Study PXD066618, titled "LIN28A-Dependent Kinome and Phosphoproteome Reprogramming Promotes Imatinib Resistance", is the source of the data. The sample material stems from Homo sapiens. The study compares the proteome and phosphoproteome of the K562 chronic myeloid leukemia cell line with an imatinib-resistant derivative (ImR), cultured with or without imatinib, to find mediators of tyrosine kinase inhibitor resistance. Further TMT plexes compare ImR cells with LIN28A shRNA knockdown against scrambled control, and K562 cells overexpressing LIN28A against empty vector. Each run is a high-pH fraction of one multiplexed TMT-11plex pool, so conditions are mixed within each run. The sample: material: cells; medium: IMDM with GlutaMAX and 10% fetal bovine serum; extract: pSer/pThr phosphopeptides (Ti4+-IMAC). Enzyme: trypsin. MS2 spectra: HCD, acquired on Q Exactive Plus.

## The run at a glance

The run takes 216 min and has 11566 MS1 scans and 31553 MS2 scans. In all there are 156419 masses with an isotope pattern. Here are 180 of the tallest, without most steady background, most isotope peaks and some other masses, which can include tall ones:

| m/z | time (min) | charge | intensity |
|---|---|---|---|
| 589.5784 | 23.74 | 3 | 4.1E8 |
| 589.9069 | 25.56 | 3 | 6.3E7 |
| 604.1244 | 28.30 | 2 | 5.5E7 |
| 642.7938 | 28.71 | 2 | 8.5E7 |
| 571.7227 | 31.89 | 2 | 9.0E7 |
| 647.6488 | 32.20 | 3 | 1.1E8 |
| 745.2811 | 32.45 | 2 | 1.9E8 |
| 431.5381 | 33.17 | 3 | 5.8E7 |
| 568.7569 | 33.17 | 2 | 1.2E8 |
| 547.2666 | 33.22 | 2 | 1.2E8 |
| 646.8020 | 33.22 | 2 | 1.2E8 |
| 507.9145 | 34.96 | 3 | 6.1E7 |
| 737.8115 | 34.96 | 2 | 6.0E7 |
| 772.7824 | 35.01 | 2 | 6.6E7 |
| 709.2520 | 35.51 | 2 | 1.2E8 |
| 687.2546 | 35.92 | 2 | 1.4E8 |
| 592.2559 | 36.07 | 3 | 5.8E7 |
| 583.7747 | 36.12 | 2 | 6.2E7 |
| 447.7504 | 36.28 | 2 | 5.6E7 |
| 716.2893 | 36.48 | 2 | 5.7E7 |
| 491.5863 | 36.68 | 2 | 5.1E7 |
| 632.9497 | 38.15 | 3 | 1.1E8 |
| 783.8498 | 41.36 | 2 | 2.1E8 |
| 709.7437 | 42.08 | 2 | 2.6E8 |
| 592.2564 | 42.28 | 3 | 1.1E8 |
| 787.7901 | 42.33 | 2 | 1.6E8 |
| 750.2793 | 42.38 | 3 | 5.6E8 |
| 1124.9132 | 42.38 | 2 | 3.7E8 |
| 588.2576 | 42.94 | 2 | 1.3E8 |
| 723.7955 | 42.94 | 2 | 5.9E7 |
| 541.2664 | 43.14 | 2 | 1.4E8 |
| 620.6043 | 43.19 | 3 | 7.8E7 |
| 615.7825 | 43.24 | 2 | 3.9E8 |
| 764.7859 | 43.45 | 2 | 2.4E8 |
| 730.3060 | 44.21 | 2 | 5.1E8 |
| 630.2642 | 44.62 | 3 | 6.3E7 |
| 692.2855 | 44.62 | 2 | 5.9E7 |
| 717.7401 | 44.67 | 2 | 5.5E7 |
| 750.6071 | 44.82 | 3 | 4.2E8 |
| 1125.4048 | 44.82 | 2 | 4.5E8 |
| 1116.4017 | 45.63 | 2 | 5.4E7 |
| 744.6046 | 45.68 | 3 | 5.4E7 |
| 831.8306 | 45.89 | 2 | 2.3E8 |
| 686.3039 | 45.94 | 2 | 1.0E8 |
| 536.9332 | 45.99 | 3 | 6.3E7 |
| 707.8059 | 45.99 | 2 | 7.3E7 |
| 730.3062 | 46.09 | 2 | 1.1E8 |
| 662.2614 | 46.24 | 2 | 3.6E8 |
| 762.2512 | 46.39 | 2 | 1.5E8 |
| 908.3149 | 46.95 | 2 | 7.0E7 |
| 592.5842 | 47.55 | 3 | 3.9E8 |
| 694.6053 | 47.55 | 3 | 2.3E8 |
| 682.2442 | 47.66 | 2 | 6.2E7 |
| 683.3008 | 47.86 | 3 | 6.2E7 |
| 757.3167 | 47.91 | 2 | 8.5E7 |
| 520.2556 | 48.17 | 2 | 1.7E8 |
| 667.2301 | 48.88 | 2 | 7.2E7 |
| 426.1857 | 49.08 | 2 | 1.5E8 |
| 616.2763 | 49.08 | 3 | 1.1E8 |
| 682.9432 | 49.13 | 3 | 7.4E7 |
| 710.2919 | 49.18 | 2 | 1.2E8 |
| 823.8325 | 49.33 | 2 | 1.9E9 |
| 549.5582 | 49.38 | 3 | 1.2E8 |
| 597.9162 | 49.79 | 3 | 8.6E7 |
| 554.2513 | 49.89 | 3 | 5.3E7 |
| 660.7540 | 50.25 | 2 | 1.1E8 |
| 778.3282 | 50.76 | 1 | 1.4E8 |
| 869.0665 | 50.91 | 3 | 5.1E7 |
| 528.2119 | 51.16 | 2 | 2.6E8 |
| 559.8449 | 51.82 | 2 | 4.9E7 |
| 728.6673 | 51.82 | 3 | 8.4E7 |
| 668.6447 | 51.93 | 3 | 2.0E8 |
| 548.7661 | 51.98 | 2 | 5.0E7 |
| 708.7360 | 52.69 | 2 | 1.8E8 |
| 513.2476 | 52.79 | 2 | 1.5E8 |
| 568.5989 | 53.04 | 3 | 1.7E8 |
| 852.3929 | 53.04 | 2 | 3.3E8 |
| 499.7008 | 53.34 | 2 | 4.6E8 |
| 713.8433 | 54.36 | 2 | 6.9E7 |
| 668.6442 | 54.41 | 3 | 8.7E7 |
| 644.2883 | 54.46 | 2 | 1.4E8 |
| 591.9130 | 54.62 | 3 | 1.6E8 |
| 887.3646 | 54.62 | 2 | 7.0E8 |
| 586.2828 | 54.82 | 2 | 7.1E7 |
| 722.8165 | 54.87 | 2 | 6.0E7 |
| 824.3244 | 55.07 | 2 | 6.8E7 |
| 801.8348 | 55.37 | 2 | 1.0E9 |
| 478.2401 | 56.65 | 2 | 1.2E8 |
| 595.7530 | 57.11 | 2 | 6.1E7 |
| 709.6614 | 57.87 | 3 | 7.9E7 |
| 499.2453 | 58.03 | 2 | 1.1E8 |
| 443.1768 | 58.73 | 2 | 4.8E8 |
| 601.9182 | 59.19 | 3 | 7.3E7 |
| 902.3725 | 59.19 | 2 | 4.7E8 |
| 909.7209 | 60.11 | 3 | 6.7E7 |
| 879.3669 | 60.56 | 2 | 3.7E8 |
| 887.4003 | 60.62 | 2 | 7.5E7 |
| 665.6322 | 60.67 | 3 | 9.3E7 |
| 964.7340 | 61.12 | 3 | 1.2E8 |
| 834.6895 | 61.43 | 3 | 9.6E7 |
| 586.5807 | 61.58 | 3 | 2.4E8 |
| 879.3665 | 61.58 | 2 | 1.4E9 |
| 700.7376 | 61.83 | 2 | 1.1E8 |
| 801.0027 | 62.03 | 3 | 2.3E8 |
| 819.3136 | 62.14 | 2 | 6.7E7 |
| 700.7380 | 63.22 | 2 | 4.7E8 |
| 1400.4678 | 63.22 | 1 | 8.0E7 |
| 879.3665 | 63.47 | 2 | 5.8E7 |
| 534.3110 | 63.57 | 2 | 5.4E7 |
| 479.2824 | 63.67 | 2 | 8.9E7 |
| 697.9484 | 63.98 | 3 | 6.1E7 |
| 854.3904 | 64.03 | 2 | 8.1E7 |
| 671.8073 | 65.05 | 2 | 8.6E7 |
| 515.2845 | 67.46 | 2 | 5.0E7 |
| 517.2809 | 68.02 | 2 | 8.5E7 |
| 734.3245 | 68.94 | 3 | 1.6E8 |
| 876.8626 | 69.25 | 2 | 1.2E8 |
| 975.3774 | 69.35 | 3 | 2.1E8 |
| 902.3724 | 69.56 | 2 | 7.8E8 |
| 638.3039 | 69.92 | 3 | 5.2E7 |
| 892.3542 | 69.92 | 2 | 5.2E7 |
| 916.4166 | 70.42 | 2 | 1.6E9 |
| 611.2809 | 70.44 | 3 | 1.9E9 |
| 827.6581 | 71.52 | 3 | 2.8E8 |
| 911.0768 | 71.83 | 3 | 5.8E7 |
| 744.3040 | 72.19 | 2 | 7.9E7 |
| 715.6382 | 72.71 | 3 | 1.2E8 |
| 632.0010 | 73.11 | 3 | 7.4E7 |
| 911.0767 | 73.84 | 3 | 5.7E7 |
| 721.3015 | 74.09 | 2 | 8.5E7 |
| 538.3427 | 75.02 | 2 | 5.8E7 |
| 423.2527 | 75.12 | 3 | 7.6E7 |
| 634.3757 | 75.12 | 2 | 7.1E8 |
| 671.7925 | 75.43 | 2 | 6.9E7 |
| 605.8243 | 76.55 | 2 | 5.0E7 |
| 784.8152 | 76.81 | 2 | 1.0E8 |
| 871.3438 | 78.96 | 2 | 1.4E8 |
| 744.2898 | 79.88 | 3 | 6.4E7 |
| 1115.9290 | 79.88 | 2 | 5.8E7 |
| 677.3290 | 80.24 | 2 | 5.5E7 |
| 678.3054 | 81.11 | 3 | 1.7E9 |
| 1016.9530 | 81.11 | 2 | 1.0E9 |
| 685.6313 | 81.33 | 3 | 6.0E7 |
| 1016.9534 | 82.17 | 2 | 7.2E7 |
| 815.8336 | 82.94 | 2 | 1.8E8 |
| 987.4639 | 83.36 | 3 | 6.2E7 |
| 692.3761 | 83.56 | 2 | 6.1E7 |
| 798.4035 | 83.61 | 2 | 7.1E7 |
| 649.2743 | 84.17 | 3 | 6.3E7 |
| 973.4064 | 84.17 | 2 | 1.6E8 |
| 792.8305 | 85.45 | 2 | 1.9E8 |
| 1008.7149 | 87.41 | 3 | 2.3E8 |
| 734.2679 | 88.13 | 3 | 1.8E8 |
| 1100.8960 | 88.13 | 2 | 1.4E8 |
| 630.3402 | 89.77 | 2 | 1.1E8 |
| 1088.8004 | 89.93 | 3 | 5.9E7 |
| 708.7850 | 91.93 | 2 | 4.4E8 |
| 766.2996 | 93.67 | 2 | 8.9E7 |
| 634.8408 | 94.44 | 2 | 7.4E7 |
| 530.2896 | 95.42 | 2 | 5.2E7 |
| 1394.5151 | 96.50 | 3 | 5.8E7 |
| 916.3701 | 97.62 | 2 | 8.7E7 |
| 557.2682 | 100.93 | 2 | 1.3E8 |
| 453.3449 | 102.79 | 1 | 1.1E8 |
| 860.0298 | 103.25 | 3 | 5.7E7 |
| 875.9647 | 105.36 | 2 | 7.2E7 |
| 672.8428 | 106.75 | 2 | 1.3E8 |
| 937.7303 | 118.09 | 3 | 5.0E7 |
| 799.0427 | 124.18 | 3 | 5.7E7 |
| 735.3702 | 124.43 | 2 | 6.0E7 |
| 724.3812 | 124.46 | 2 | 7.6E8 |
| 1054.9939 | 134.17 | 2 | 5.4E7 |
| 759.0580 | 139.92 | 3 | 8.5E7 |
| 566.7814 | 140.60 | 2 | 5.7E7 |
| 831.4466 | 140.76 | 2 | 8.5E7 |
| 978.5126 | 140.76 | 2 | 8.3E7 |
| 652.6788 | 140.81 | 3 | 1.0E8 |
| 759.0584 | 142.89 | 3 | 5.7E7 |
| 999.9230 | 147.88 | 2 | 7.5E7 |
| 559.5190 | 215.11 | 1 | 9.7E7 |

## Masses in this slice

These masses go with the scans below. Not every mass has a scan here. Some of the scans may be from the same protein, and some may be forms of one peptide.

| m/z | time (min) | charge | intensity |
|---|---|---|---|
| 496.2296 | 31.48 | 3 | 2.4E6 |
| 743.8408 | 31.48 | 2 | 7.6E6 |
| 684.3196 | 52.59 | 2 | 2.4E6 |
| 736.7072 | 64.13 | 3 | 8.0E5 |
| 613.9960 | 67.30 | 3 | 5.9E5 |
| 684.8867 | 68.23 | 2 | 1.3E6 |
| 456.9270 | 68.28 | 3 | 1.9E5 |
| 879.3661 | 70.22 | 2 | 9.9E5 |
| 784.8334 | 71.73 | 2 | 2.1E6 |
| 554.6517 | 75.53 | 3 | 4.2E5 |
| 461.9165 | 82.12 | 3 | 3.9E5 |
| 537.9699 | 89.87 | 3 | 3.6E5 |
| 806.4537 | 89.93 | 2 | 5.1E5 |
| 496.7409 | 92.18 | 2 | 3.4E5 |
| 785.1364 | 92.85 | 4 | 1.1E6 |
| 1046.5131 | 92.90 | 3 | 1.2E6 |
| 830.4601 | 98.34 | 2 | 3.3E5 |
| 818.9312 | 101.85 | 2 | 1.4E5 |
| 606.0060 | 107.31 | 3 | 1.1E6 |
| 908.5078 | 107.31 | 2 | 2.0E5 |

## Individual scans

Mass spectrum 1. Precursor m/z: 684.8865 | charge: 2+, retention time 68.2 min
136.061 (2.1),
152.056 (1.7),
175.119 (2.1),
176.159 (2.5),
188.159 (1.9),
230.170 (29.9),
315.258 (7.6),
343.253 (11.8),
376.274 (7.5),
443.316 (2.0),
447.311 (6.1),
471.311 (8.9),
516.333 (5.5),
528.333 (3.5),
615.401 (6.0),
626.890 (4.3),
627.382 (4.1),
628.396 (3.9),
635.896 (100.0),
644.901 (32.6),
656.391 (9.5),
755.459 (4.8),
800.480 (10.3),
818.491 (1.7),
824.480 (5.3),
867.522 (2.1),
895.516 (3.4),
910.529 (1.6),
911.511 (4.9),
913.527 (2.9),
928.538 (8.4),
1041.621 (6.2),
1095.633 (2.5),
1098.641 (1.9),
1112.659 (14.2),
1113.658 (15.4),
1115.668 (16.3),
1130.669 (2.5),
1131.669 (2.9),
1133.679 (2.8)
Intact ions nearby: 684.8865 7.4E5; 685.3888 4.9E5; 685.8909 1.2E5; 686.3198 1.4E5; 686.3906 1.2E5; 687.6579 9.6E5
Ion assignments: 635.896 precursor-H3PO4^2+ | 230.170 cleaved tag | 343.253 b1 | 800.480 y6-H3PO4 | 656.391 b4 | 471.311 b2 | 928.538 y7-H3PO4 | 315.258 a1 | 376.274 y1 | 447.311 y2 | 615.401 y4-H3PO4 | 516.333 y3-H3PO4 | 824.480 b6-H3PO4 | 755.459 b5 | 628.396 a4 | 528.333 b3 | 895.516 b7-H3PO4 | 443.316 a2
Interpretation: (tmt)-LQGQVS(ph)AK(tmt)
Reliability: high, 99%

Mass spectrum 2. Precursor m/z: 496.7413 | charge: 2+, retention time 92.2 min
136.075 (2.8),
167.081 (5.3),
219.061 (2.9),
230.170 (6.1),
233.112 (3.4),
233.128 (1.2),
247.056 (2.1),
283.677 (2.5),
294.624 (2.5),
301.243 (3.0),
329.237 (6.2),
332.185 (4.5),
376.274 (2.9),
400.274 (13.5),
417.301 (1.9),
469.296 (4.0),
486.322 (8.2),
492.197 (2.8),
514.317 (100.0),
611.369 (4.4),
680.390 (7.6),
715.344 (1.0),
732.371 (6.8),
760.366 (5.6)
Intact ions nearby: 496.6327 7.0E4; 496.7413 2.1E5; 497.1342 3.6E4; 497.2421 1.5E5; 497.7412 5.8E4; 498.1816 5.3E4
Ion assignments: none made
Interpretation: no reliable match

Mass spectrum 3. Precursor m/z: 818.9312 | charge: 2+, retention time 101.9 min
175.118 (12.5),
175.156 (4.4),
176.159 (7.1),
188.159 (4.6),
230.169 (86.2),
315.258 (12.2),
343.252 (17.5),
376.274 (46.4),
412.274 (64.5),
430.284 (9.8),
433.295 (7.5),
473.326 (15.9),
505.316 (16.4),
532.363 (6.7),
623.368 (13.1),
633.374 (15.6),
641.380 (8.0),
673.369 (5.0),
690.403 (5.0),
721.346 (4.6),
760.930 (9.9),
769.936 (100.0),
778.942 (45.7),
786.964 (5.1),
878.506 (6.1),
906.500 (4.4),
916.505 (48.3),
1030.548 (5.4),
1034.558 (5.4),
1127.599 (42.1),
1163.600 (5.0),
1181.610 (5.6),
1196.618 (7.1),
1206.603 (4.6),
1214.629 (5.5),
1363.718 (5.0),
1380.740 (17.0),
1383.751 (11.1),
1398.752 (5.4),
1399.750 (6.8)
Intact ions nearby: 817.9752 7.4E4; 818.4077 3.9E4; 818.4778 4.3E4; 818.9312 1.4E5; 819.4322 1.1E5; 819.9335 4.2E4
Ion assignments: 769.936 precursor-H3PO4^2+ | 230.169 cleaved tag | 412.274 b2-H3PO4 | 916.505 y5 | 376.274 y1 | 1127.599 y7 | 343.252 b1 | 505.316 y2 | 633.374 y3 | 623.368 b4-H3PO4 | 315.258 a1 | 1196.618 y8-H3PO4 | 1030.548 y6 | 1034.558 b7-H3PO4 | 1163.600 b8-H3PO4 | 721.346 b4 | 906.500 b6-H3PO4
Interpretation: (tmt)-LS(ph)PNPWQEK(tmt)
Reliability: high, 99%

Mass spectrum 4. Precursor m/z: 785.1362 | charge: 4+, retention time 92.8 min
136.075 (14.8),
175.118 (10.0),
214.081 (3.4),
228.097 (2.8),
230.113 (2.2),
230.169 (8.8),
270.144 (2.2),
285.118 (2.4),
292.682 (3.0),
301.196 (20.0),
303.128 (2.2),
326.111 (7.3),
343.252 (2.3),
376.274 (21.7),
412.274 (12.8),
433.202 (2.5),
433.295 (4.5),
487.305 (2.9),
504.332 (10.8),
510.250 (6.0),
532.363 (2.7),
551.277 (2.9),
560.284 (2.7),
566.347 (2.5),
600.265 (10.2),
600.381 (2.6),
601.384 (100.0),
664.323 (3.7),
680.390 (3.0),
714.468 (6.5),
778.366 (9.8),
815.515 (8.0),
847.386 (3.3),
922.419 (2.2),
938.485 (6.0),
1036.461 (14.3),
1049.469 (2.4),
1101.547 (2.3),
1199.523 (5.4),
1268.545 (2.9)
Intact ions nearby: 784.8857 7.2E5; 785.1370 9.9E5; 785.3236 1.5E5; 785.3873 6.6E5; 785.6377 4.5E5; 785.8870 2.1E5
Ion assignments: 601.384 y3 | 376.274 y1 | 301.196 y3^2+ | 136.075 Y immonium | 1036.461 b8 | 412.274 b2-H3PO4 | 504.332 y2 | 778.366 b5 | 230.169 cleaved tag | 815.515 y5 | 714.468 y4 | 938.485 b8-H3PO4 | 510.250 b2 | 1199.523 b9 | 664.323 b4 | 847.386 b6-H2O | 680.390 b5-H3PO4 | 292.682 y3-NH3^2+ | 1268.545 b10-H2O | 487.305 y2-NH3 | 566.347 b4-H3PO4 | 1101.547 b9-H3PO4 | 343.252 b1 | 230.113 int. ASA | 922.419 b7 | 303.128 int. SSGA
Interpretation: (tmt)-LS(ph)PGNSGNYSSGASSASASGSSVTIPQK(tmt) as its M+1 isotope
Reliability: fairly high, 90%

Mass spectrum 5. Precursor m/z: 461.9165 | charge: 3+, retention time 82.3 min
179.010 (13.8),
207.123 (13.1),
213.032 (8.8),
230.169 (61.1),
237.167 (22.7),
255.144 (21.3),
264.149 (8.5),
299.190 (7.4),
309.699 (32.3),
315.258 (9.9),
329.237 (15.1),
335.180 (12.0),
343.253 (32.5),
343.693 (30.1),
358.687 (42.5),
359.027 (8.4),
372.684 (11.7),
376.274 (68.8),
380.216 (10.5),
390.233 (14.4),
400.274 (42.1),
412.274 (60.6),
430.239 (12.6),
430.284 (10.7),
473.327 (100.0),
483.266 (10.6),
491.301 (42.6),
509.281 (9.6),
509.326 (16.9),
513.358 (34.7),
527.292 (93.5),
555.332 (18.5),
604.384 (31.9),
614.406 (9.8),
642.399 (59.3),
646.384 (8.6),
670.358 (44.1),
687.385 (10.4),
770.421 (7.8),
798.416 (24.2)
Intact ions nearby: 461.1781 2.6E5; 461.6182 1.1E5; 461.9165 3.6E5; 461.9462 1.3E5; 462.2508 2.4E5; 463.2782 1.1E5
Ion assignments: 527.292 y5 | 230.169 cleaved tag | 412.274 b2-H3PO4 | 255.144 y2-NH3 | 509.326 b3-H3PO4 | 430.239 y4 | 372.684 b4^2+ | 380.216 y7-H2O^2+ | 509.281 y5-H2O | 646.384 b4-H3PO4 | 264.149 y5^2+
Interpretation: (tmt)-S(ph)LPHLPGTPR
Reliability: high, 99%

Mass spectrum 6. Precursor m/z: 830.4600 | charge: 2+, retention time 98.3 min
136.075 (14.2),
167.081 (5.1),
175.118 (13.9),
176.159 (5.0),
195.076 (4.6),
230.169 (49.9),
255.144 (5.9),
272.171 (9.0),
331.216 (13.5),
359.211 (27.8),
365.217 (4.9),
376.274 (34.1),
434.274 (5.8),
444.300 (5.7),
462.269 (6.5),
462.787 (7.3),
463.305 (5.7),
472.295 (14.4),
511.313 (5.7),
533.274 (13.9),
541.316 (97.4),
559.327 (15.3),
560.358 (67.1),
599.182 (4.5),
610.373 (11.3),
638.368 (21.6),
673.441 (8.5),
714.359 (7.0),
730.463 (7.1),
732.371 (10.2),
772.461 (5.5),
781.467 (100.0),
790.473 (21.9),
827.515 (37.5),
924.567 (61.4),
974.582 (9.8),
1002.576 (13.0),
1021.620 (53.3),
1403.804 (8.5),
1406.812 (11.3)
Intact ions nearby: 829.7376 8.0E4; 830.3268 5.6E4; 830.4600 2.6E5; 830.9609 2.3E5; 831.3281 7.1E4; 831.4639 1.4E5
Ion assignments: 781.467 precursor-H3PO4^2+ | 541.316 b3-H3PO4 | 560.358 y3 | 924.567 y7 | 1021.620 y8 | 230.169 cleaved tag | 827.515 y6 | 376.274 y1 | 359.211 b1 | 638.368 b4-H3PO4 | 472.295 b2 | 331.216 a1 | 1002.576 b8-H3PO4 | 673.441 y4 | 462.787 y7^2+ | 730.463 y5 | 462.269 int. PPPGL | 463.305 y2 | 511.313 y8^2+ | 444.300 a2 | 365.217 int. PPGL
Interpretation: (tmt)-ELS(ph)PPPGLPSK(tmt)
Reliability: high, 99%

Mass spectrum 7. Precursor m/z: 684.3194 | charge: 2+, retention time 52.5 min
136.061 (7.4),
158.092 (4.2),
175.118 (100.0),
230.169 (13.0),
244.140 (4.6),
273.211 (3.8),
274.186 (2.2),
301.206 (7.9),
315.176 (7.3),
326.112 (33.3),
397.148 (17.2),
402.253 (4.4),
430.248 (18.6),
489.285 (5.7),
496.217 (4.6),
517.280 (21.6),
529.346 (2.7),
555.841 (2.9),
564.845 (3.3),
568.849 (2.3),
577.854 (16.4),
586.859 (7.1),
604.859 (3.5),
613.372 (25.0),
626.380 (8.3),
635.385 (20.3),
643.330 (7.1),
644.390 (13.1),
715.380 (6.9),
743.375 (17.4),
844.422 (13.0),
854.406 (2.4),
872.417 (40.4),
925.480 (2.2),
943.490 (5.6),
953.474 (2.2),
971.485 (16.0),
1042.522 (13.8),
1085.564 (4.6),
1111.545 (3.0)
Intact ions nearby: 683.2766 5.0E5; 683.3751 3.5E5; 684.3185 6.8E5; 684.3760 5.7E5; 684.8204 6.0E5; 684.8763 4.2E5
Ion assignments: 175.118 y1 | 872.417 b6 | 326.112 y2 | 517.280 b3 | 430.248 b2 | 743.375 b5 | 397.148 y3 | 971.485 b7 | 1042.522 b8 | 230.169 cleaved tag | 844.422 a6 | 301.206 b1 | 715.380 a5 | 489.285 a3 | 943.490 a7 | 496.217 y4 | 402.253 a2 | 158.092 y1-NH3 | 273.211 a1 | 854.406 b6-H2O | 953.474 b7-H2O
Interpretation: (tmt)-AESPEEVAC(triox)R
Reliability: fairly high, 90%

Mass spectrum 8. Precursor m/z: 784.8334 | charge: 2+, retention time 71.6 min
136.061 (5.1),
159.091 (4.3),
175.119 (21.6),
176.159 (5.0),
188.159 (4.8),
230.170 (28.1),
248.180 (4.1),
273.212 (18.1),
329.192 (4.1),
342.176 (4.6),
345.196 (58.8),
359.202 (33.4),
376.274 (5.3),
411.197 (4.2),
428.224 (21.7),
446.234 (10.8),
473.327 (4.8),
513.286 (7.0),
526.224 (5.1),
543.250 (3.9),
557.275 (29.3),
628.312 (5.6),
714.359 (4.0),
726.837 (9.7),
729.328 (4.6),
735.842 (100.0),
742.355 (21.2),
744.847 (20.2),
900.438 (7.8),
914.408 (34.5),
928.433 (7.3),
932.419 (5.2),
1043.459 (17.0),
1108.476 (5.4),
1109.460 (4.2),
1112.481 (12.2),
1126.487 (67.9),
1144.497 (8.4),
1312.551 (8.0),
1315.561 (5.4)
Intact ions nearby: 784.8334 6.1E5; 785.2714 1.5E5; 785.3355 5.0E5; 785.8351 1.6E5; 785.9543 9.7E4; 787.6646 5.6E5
Ion assignments: 735.842 precursor-H3PO4^2+ | 1126.487 y10-H3PO4 | 345.196 b1 | 914.408 y8-H3PO4 | 359.202 y3 | 557.275 b3 | 230.170 cleaved tag | 428.224 y4-H3PO4 | 175.119 y1 | 742.355 b5 | 1043.459 b7 | 1112.481 b8-H3PO4 | 900.438 a6 | 928.433 b6 | 628.312 b4 | 729.328 y6-H3PO4 | 342.176 y3-NH3 | 159.091 W immonium | 714.359 a5 | 543.250 y5-H3PO4
Interpretation: (tmt)-DPDANWDS(ph)PSR
Reliability: high, 99%

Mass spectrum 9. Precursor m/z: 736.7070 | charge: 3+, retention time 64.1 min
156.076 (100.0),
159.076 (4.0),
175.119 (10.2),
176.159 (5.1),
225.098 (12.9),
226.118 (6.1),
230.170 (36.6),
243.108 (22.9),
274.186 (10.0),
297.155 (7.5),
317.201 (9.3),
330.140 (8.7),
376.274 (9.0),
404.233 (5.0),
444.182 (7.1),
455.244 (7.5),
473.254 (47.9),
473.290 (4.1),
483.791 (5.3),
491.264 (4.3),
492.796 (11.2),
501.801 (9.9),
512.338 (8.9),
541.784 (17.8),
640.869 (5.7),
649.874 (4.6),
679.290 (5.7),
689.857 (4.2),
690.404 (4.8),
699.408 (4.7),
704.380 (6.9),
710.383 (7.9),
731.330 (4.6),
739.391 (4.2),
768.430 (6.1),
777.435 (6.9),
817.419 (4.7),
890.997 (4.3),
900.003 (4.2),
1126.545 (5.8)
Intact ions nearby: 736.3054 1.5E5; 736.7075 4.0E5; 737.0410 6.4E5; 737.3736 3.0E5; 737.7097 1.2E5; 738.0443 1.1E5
Ion assignments: 156.076 y1 | 473.254 b3-H3PO4 | 230.170 cleaved tag | 243.108 y2 | 541.784 b6^2+ | 225.098 y2-H2O | 492.796 b6-H3PO4^2+ | 317.201 b1 | 512.338 int. PGK(tmt) | 330.140 y3 | 297.155 int. PQA | 444.182 y4 | 777.435 b12-H3PO4^2+ | 226.118 int. PQ | 1126.545 y11 | 640.869 b9-H3PO4^2+ | 404.233 b2 | 690.404 b10-H3PO4^2+ | 817.419 b12-H2O^2+ | 731.330 y7 | 890.997 b14-H3PO4^2+ | 739.391 b10^2+ | 689.857 b9^2+
Interpretation: (tmt)-SSS(ph)PGK(tmt)PQAVSSLNSSH
Reliability: high, 98%

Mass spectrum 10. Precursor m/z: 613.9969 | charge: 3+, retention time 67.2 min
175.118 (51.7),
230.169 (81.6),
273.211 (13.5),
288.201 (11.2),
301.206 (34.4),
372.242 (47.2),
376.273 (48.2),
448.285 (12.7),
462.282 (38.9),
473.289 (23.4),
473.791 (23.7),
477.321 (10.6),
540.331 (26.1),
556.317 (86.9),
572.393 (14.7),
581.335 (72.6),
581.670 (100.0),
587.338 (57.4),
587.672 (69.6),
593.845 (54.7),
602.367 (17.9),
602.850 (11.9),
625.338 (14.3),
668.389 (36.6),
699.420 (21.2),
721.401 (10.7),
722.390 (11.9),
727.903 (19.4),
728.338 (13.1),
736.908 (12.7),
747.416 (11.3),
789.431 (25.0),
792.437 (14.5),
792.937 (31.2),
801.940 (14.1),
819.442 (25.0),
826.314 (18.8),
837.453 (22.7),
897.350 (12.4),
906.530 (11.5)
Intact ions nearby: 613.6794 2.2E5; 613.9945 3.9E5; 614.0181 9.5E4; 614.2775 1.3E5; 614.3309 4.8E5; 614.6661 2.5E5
Ion assignments: 581.670 precursor-H3PO4^3+ isotope | 556.317 y5 | 230.169 cleaved tag | 581.335 precursor-H3PO4^3+ | 593.845 b10-H3PO4^2+ | 175.118 y1 | 372.242 b2 | 462.282 b7^2+ | 668.389 b5 | 301.206 b1 | 540.331 b4 | 819.442 y8-H3PO4 | 727.903 b13-H3PO4^2+ | 625.338 y6-H3PO4 | 273.211 a1 | 722.390 y7-H3PO4 | 906.530 b7-NH3 | 288.201 y2 | 721.401 y14-H3PO4^2+
Interpretation: (tmt)-AAPAQVRPPS(ph)PGNIR
Reliability: high, 99%

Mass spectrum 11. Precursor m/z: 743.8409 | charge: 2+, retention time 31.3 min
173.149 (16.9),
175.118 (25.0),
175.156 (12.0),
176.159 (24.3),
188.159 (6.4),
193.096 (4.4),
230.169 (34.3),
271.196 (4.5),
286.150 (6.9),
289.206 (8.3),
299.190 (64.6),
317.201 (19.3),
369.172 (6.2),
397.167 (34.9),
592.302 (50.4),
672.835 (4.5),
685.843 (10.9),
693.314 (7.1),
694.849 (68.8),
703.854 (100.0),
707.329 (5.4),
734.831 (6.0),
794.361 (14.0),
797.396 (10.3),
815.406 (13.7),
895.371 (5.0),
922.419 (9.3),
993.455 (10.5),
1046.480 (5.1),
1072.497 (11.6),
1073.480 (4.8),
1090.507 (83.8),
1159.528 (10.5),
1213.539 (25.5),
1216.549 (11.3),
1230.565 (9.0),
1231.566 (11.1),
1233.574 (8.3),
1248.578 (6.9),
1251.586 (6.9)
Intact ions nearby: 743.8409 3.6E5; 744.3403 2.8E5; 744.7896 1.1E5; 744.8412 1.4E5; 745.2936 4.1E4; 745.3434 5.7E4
Ion assignments: 1090.507 y10 | 694.849 precursor-H3PO4^2+ | 592.302 y5 | 397.167 b1 | 230.169 cleaved tag | 175.118 y1 | 794.361 y7 | 1072.497 y10-H2O | 993.455 y9 | 797.396 b6-H3PO4 | 922.419 y8 | 693.314 b4 | 286.150 y2-NH3 | 369.172 a1 | 734.831 precursor-H2O^2+ | 707.329 y6 | 895.371 b6 | 1073.480 y10-NH3
Interpretation: (tmt)-S(ph)PAQSDSTTQR
Reliability: high, 99%

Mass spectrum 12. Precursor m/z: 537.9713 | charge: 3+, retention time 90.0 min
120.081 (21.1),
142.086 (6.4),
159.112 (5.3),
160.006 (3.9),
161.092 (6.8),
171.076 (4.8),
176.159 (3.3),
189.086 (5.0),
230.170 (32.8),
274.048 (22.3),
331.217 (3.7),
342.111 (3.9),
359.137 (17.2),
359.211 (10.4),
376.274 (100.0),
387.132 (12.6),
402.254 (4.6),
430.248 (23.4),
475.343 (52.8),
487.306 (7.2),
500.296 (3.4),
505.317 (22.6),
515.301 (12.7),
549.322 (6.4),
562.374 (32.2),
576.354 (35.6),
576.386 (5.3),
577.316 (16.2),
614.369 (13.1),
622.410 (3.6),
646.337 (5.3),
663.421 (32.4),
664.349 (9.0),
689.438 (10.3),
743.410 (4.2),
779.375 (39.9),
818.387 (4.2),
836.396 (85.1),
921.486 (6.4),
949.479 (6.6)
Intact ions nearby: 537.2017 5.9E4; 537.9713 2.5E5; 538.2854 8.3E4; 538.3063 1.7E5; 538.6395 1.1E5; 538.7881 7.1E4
Ion assignments: 376.274 y1 | 836.396 b6 | 475.343 y2 | 779.375 b5 | 230.170 cleaved tag | 663.421 y4 | 562.374 y3 | 430.248 b2 | 120.081 F immonium | 577.316 b3 | 359.211 b1 | 664.349 b4 | 161.092 int. TS-CO | 949.479 b7 | 921.486 a7 | 549.322 a3 | 646.337 b4-H2O | 189.086 int. TS | 171.076 int. TS-H2O | 402.254 a2 | 818.387 b6-H2O | 331.217 a1
Interpretation: (tmt)-EAFSDGITSVK(tmt)
Reliability: high, 99%

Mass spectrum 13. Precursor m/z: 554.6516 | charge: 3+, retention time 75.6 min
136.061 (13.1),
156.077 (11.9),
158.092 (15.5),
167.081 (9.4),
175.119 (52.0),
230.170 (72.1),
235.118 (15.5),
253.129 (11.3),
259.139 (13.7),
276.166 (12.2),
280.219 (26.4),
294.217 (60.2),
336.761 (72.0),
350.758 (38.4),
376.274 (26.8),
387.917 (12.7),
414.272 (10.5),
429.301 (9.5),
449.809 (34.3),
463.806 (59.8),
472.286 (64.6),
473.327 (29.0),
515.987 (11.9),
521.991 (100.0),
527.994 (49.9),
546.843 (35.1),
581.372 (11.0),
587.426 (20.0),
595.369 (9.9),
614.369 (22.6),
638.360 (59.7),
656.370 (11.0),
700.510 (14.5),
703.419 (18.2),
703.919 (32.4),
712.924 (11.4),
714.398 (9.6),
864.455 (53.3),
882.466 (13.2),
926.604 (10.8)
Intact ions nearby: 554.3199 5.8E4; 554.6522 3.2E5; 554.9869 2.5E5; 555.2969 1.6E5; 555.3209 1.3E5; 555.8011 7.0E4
Ion assignments: 521.991 precursor-H3PO4^3+ | 230.170 cleaved tag | 472.286 y4 | 294.217 b1^2+ | 463.806 b4^2+ | 638.360 y6-H3PO4 | 864.455 y8-H3PO4 | 175.119 y1 | 350.758 b2^2+ | 546.843 b6-H3PO4^2+ | 587.426 b1 | 158.092 y1-NH3 | 700.510 b2 | 259.139 y2-NH3 | 276.166 y2 | 926.604 b4 | 595.369 b7-H3PO4^2+
Interpretation: (tmt)-K(tmt)IPEPS(ph)PVTR
Reliability: high, 99%

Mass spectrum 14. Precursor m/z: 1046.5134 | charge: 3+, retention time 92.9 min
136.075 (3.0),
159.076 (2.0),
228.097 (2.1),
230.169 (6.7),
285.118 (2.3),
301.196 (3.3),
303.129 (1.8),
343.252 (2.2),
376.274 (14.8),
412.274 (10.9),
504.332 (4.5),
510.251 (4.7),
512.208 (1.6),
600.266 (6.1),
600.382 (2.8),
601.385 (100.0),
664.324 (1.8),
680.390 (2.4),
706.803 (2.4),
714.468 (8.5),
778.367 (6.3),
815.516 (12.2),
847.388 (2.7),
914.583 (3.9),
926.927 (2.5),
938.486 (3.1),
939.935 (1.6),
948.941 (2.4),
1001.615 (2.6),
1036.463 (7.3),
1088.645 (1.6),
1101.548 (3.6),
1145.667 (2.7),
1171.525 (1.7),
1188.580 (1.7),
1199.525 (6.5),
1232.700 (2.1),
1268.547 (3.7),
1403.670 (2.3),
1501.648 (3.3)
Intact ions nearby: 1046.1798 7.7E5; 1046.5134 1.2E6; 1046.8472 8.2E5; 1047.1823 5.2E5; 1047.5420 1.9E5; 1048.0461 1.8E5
Ion assignments: 601.385 y3 | 376.274 y1 | 815.516 y5 | 412.274 b2-H3PO4 | 714.468 y4 | 1036.463 b8 | 230.169 cleaved tag | 1199.525 b9 | 778.367 b5 | 510.251 b2 | 504.332 y2 | 914.583 y6 | 1268.547 b10-H2O | 1101.548 b9-H3PO4 | 1501.648 b13 | 301.196 y3^2+ | 938.486 b8-H3PO4 | 136.075 Y immonium | 847.388 b6-H2O | 1145.667 y9 | 1001.615 y7 | 680.390 b5-H3PO4 | 1403.670 b13-H3PO4 | 343.252 b1 | 1232.700 y10 | 159.076 int. AS | 664.324 b4 | 303.129 int. SSGA | 1188.580 b10-H3PO4 | 1171.525 a9 | 1088.645 y8
Interpretation: (tmt)-LS(ph)PGNSGNYSSGASSASASGSSVTIPQK(tmt) as its M+1 isotope
Reliability: high, 99%

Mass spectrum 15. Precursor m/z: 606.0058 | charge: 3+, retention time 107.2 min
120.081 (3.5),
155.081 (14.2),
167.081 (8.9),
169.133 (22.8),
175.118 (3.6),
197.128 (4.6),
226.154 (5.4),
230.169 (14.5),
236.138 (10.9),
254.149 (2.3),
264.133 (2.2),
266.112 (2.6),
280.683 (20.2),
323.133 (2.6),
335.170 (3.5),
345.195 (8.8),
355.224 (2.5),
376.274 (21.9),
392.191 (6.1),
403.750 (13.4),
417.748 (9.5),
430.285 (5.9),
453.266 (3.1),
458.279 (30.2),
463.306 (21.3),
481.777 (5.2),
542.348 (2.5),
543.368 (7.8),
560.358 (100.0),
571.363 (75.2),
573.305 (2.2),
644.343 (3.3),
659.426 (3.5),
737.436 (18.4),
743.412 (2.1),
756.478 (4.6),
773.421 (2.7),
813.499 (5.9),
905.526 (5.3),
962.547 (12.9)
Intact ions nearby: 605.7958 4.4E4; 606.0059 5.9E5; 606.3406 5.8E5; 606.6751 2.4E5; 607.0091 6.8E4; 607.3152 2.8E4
Ion assignments: 560.358 y3 | 571.363 b3 | 458.279 b2 | 169.133 int. PV-CO | 376.274 y1 | 463.306 y2 | 280.683 y3^2+ | 737.436 b5-H3PO4 | 230.169 cleaved tag | 155.081 int. GP | 962.547 b8-H3PO4 | 345.195 b1 | 543.368 a3 | 430.285 a2 | 813.499 y6 | 905.526 b7-H3PO4 | 756.478 y5 | 197.128 int. PV | 659.426 y4 | 542.348 y3-H2O | 254.149 int. GPV
Interpretation: (tmt)-DLLPS(ph)PAGPVPSK(tmt)
Reliability: high, 99%

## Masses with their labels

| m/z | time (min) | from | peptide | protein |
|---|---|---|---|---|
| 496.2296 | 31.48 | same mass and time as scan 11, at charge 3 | (tmt)-S(ph)PAQSDSTTQR | AFF4 |
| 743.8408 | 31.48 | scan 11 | (tmt)-S(ph)PAQSDSTTQR | AFF4 |
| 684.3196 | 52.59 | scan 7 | (tmt)-AESPEEVAC(triox)R | HUWE1 |
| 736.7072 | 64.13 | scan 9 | (tmt)-SSS(ph)PGK(tmt)PQAVSSLNSSH | AFF4 |
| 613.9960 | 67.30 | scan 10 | (tmt)-AAPAQVRPPS(ph)PGNIR | MAP7 |
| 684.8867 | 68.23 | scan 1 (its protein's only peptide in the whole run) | (tmt)-LQGQVS(ph)AK(tmt) | KIF20A (rests on one peptide) |
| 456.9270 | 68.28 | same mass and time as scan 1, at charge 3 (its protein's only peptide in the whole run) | (tmt)-LQGQVS(ph)AK(tmt) | KIF20A (rests on one peptide) |
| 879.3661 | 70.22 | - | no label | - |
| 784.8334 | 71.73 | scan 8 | (tmt)-DPDANWDS(ph)PSR | AFF4 |
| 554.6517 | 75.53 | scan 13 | (tmt)-K(tmt)IPEPS(ph)PVTR | KIF21A |
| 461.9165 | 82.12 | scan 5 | (tmt)-S(ph)LPHLPGTPR | MAP7 |
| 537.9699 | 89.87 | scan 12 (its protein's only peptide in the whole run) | (tmt)-EAFSDGITSVK(tmt) | ASNS (rests on one peptide) |
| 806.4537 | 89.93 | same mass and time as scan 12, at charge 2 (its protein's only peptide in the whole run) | (tmt)-EAFSDGITSVK(tmt) | ASNS (rests on one peptide) |
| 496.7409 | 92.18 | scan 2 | no label | - |
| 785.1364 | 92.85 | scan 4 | (tmt)-LS(ph)PGNSGNYSSGASSASASGSSVTIPQK(tmt) as its M+1 isotope | AFF4 |
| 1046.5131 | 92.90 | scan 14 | (tmt)-LS(ph)PGNSGNYSSGASSASASGSSVTIPQK(tmt) as its M+1 isotope | AFF4 |
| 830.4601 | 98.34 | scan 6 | (tmt)-ELS(ph)PPPGLPSK(tmt) | KIF21A |
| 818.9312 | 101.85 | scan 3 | (tmt)-LS(ph)PNPWQEK(tmt) | HERC2 |
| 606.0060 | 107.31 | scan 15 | (tmt)-DLLPS(ph)PAGPVPSK(tmt) | AFF4 |
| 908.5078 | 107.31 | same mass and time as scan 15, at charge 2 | (tmt)-DLLPS(ph)PAGPVPSK(tmt) | AFF4 |

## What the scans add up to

- Scans 4, 8, 9, 11, 14 and 15: 5 peptides of AF4/FMR2 family member 4 (AFF4, Q9UHB7). These scans cover residues 178-194, 215-225, 549-559, 810-822 and 1061-1088 of its 1163 residues.
- Scans 5 and 10: 2 peptides of Ensconsin (MAP7, Q14244). These scans cover residues 335-344 and 356-370 of its 749 residues.
- Scans 6 and 13: 2 peptides of Kinesin-like protein KIF21A (KIF21A, Q7Z4S6). These scans cover residues 1210-1220 and 1234-1243 of its 1674 residues.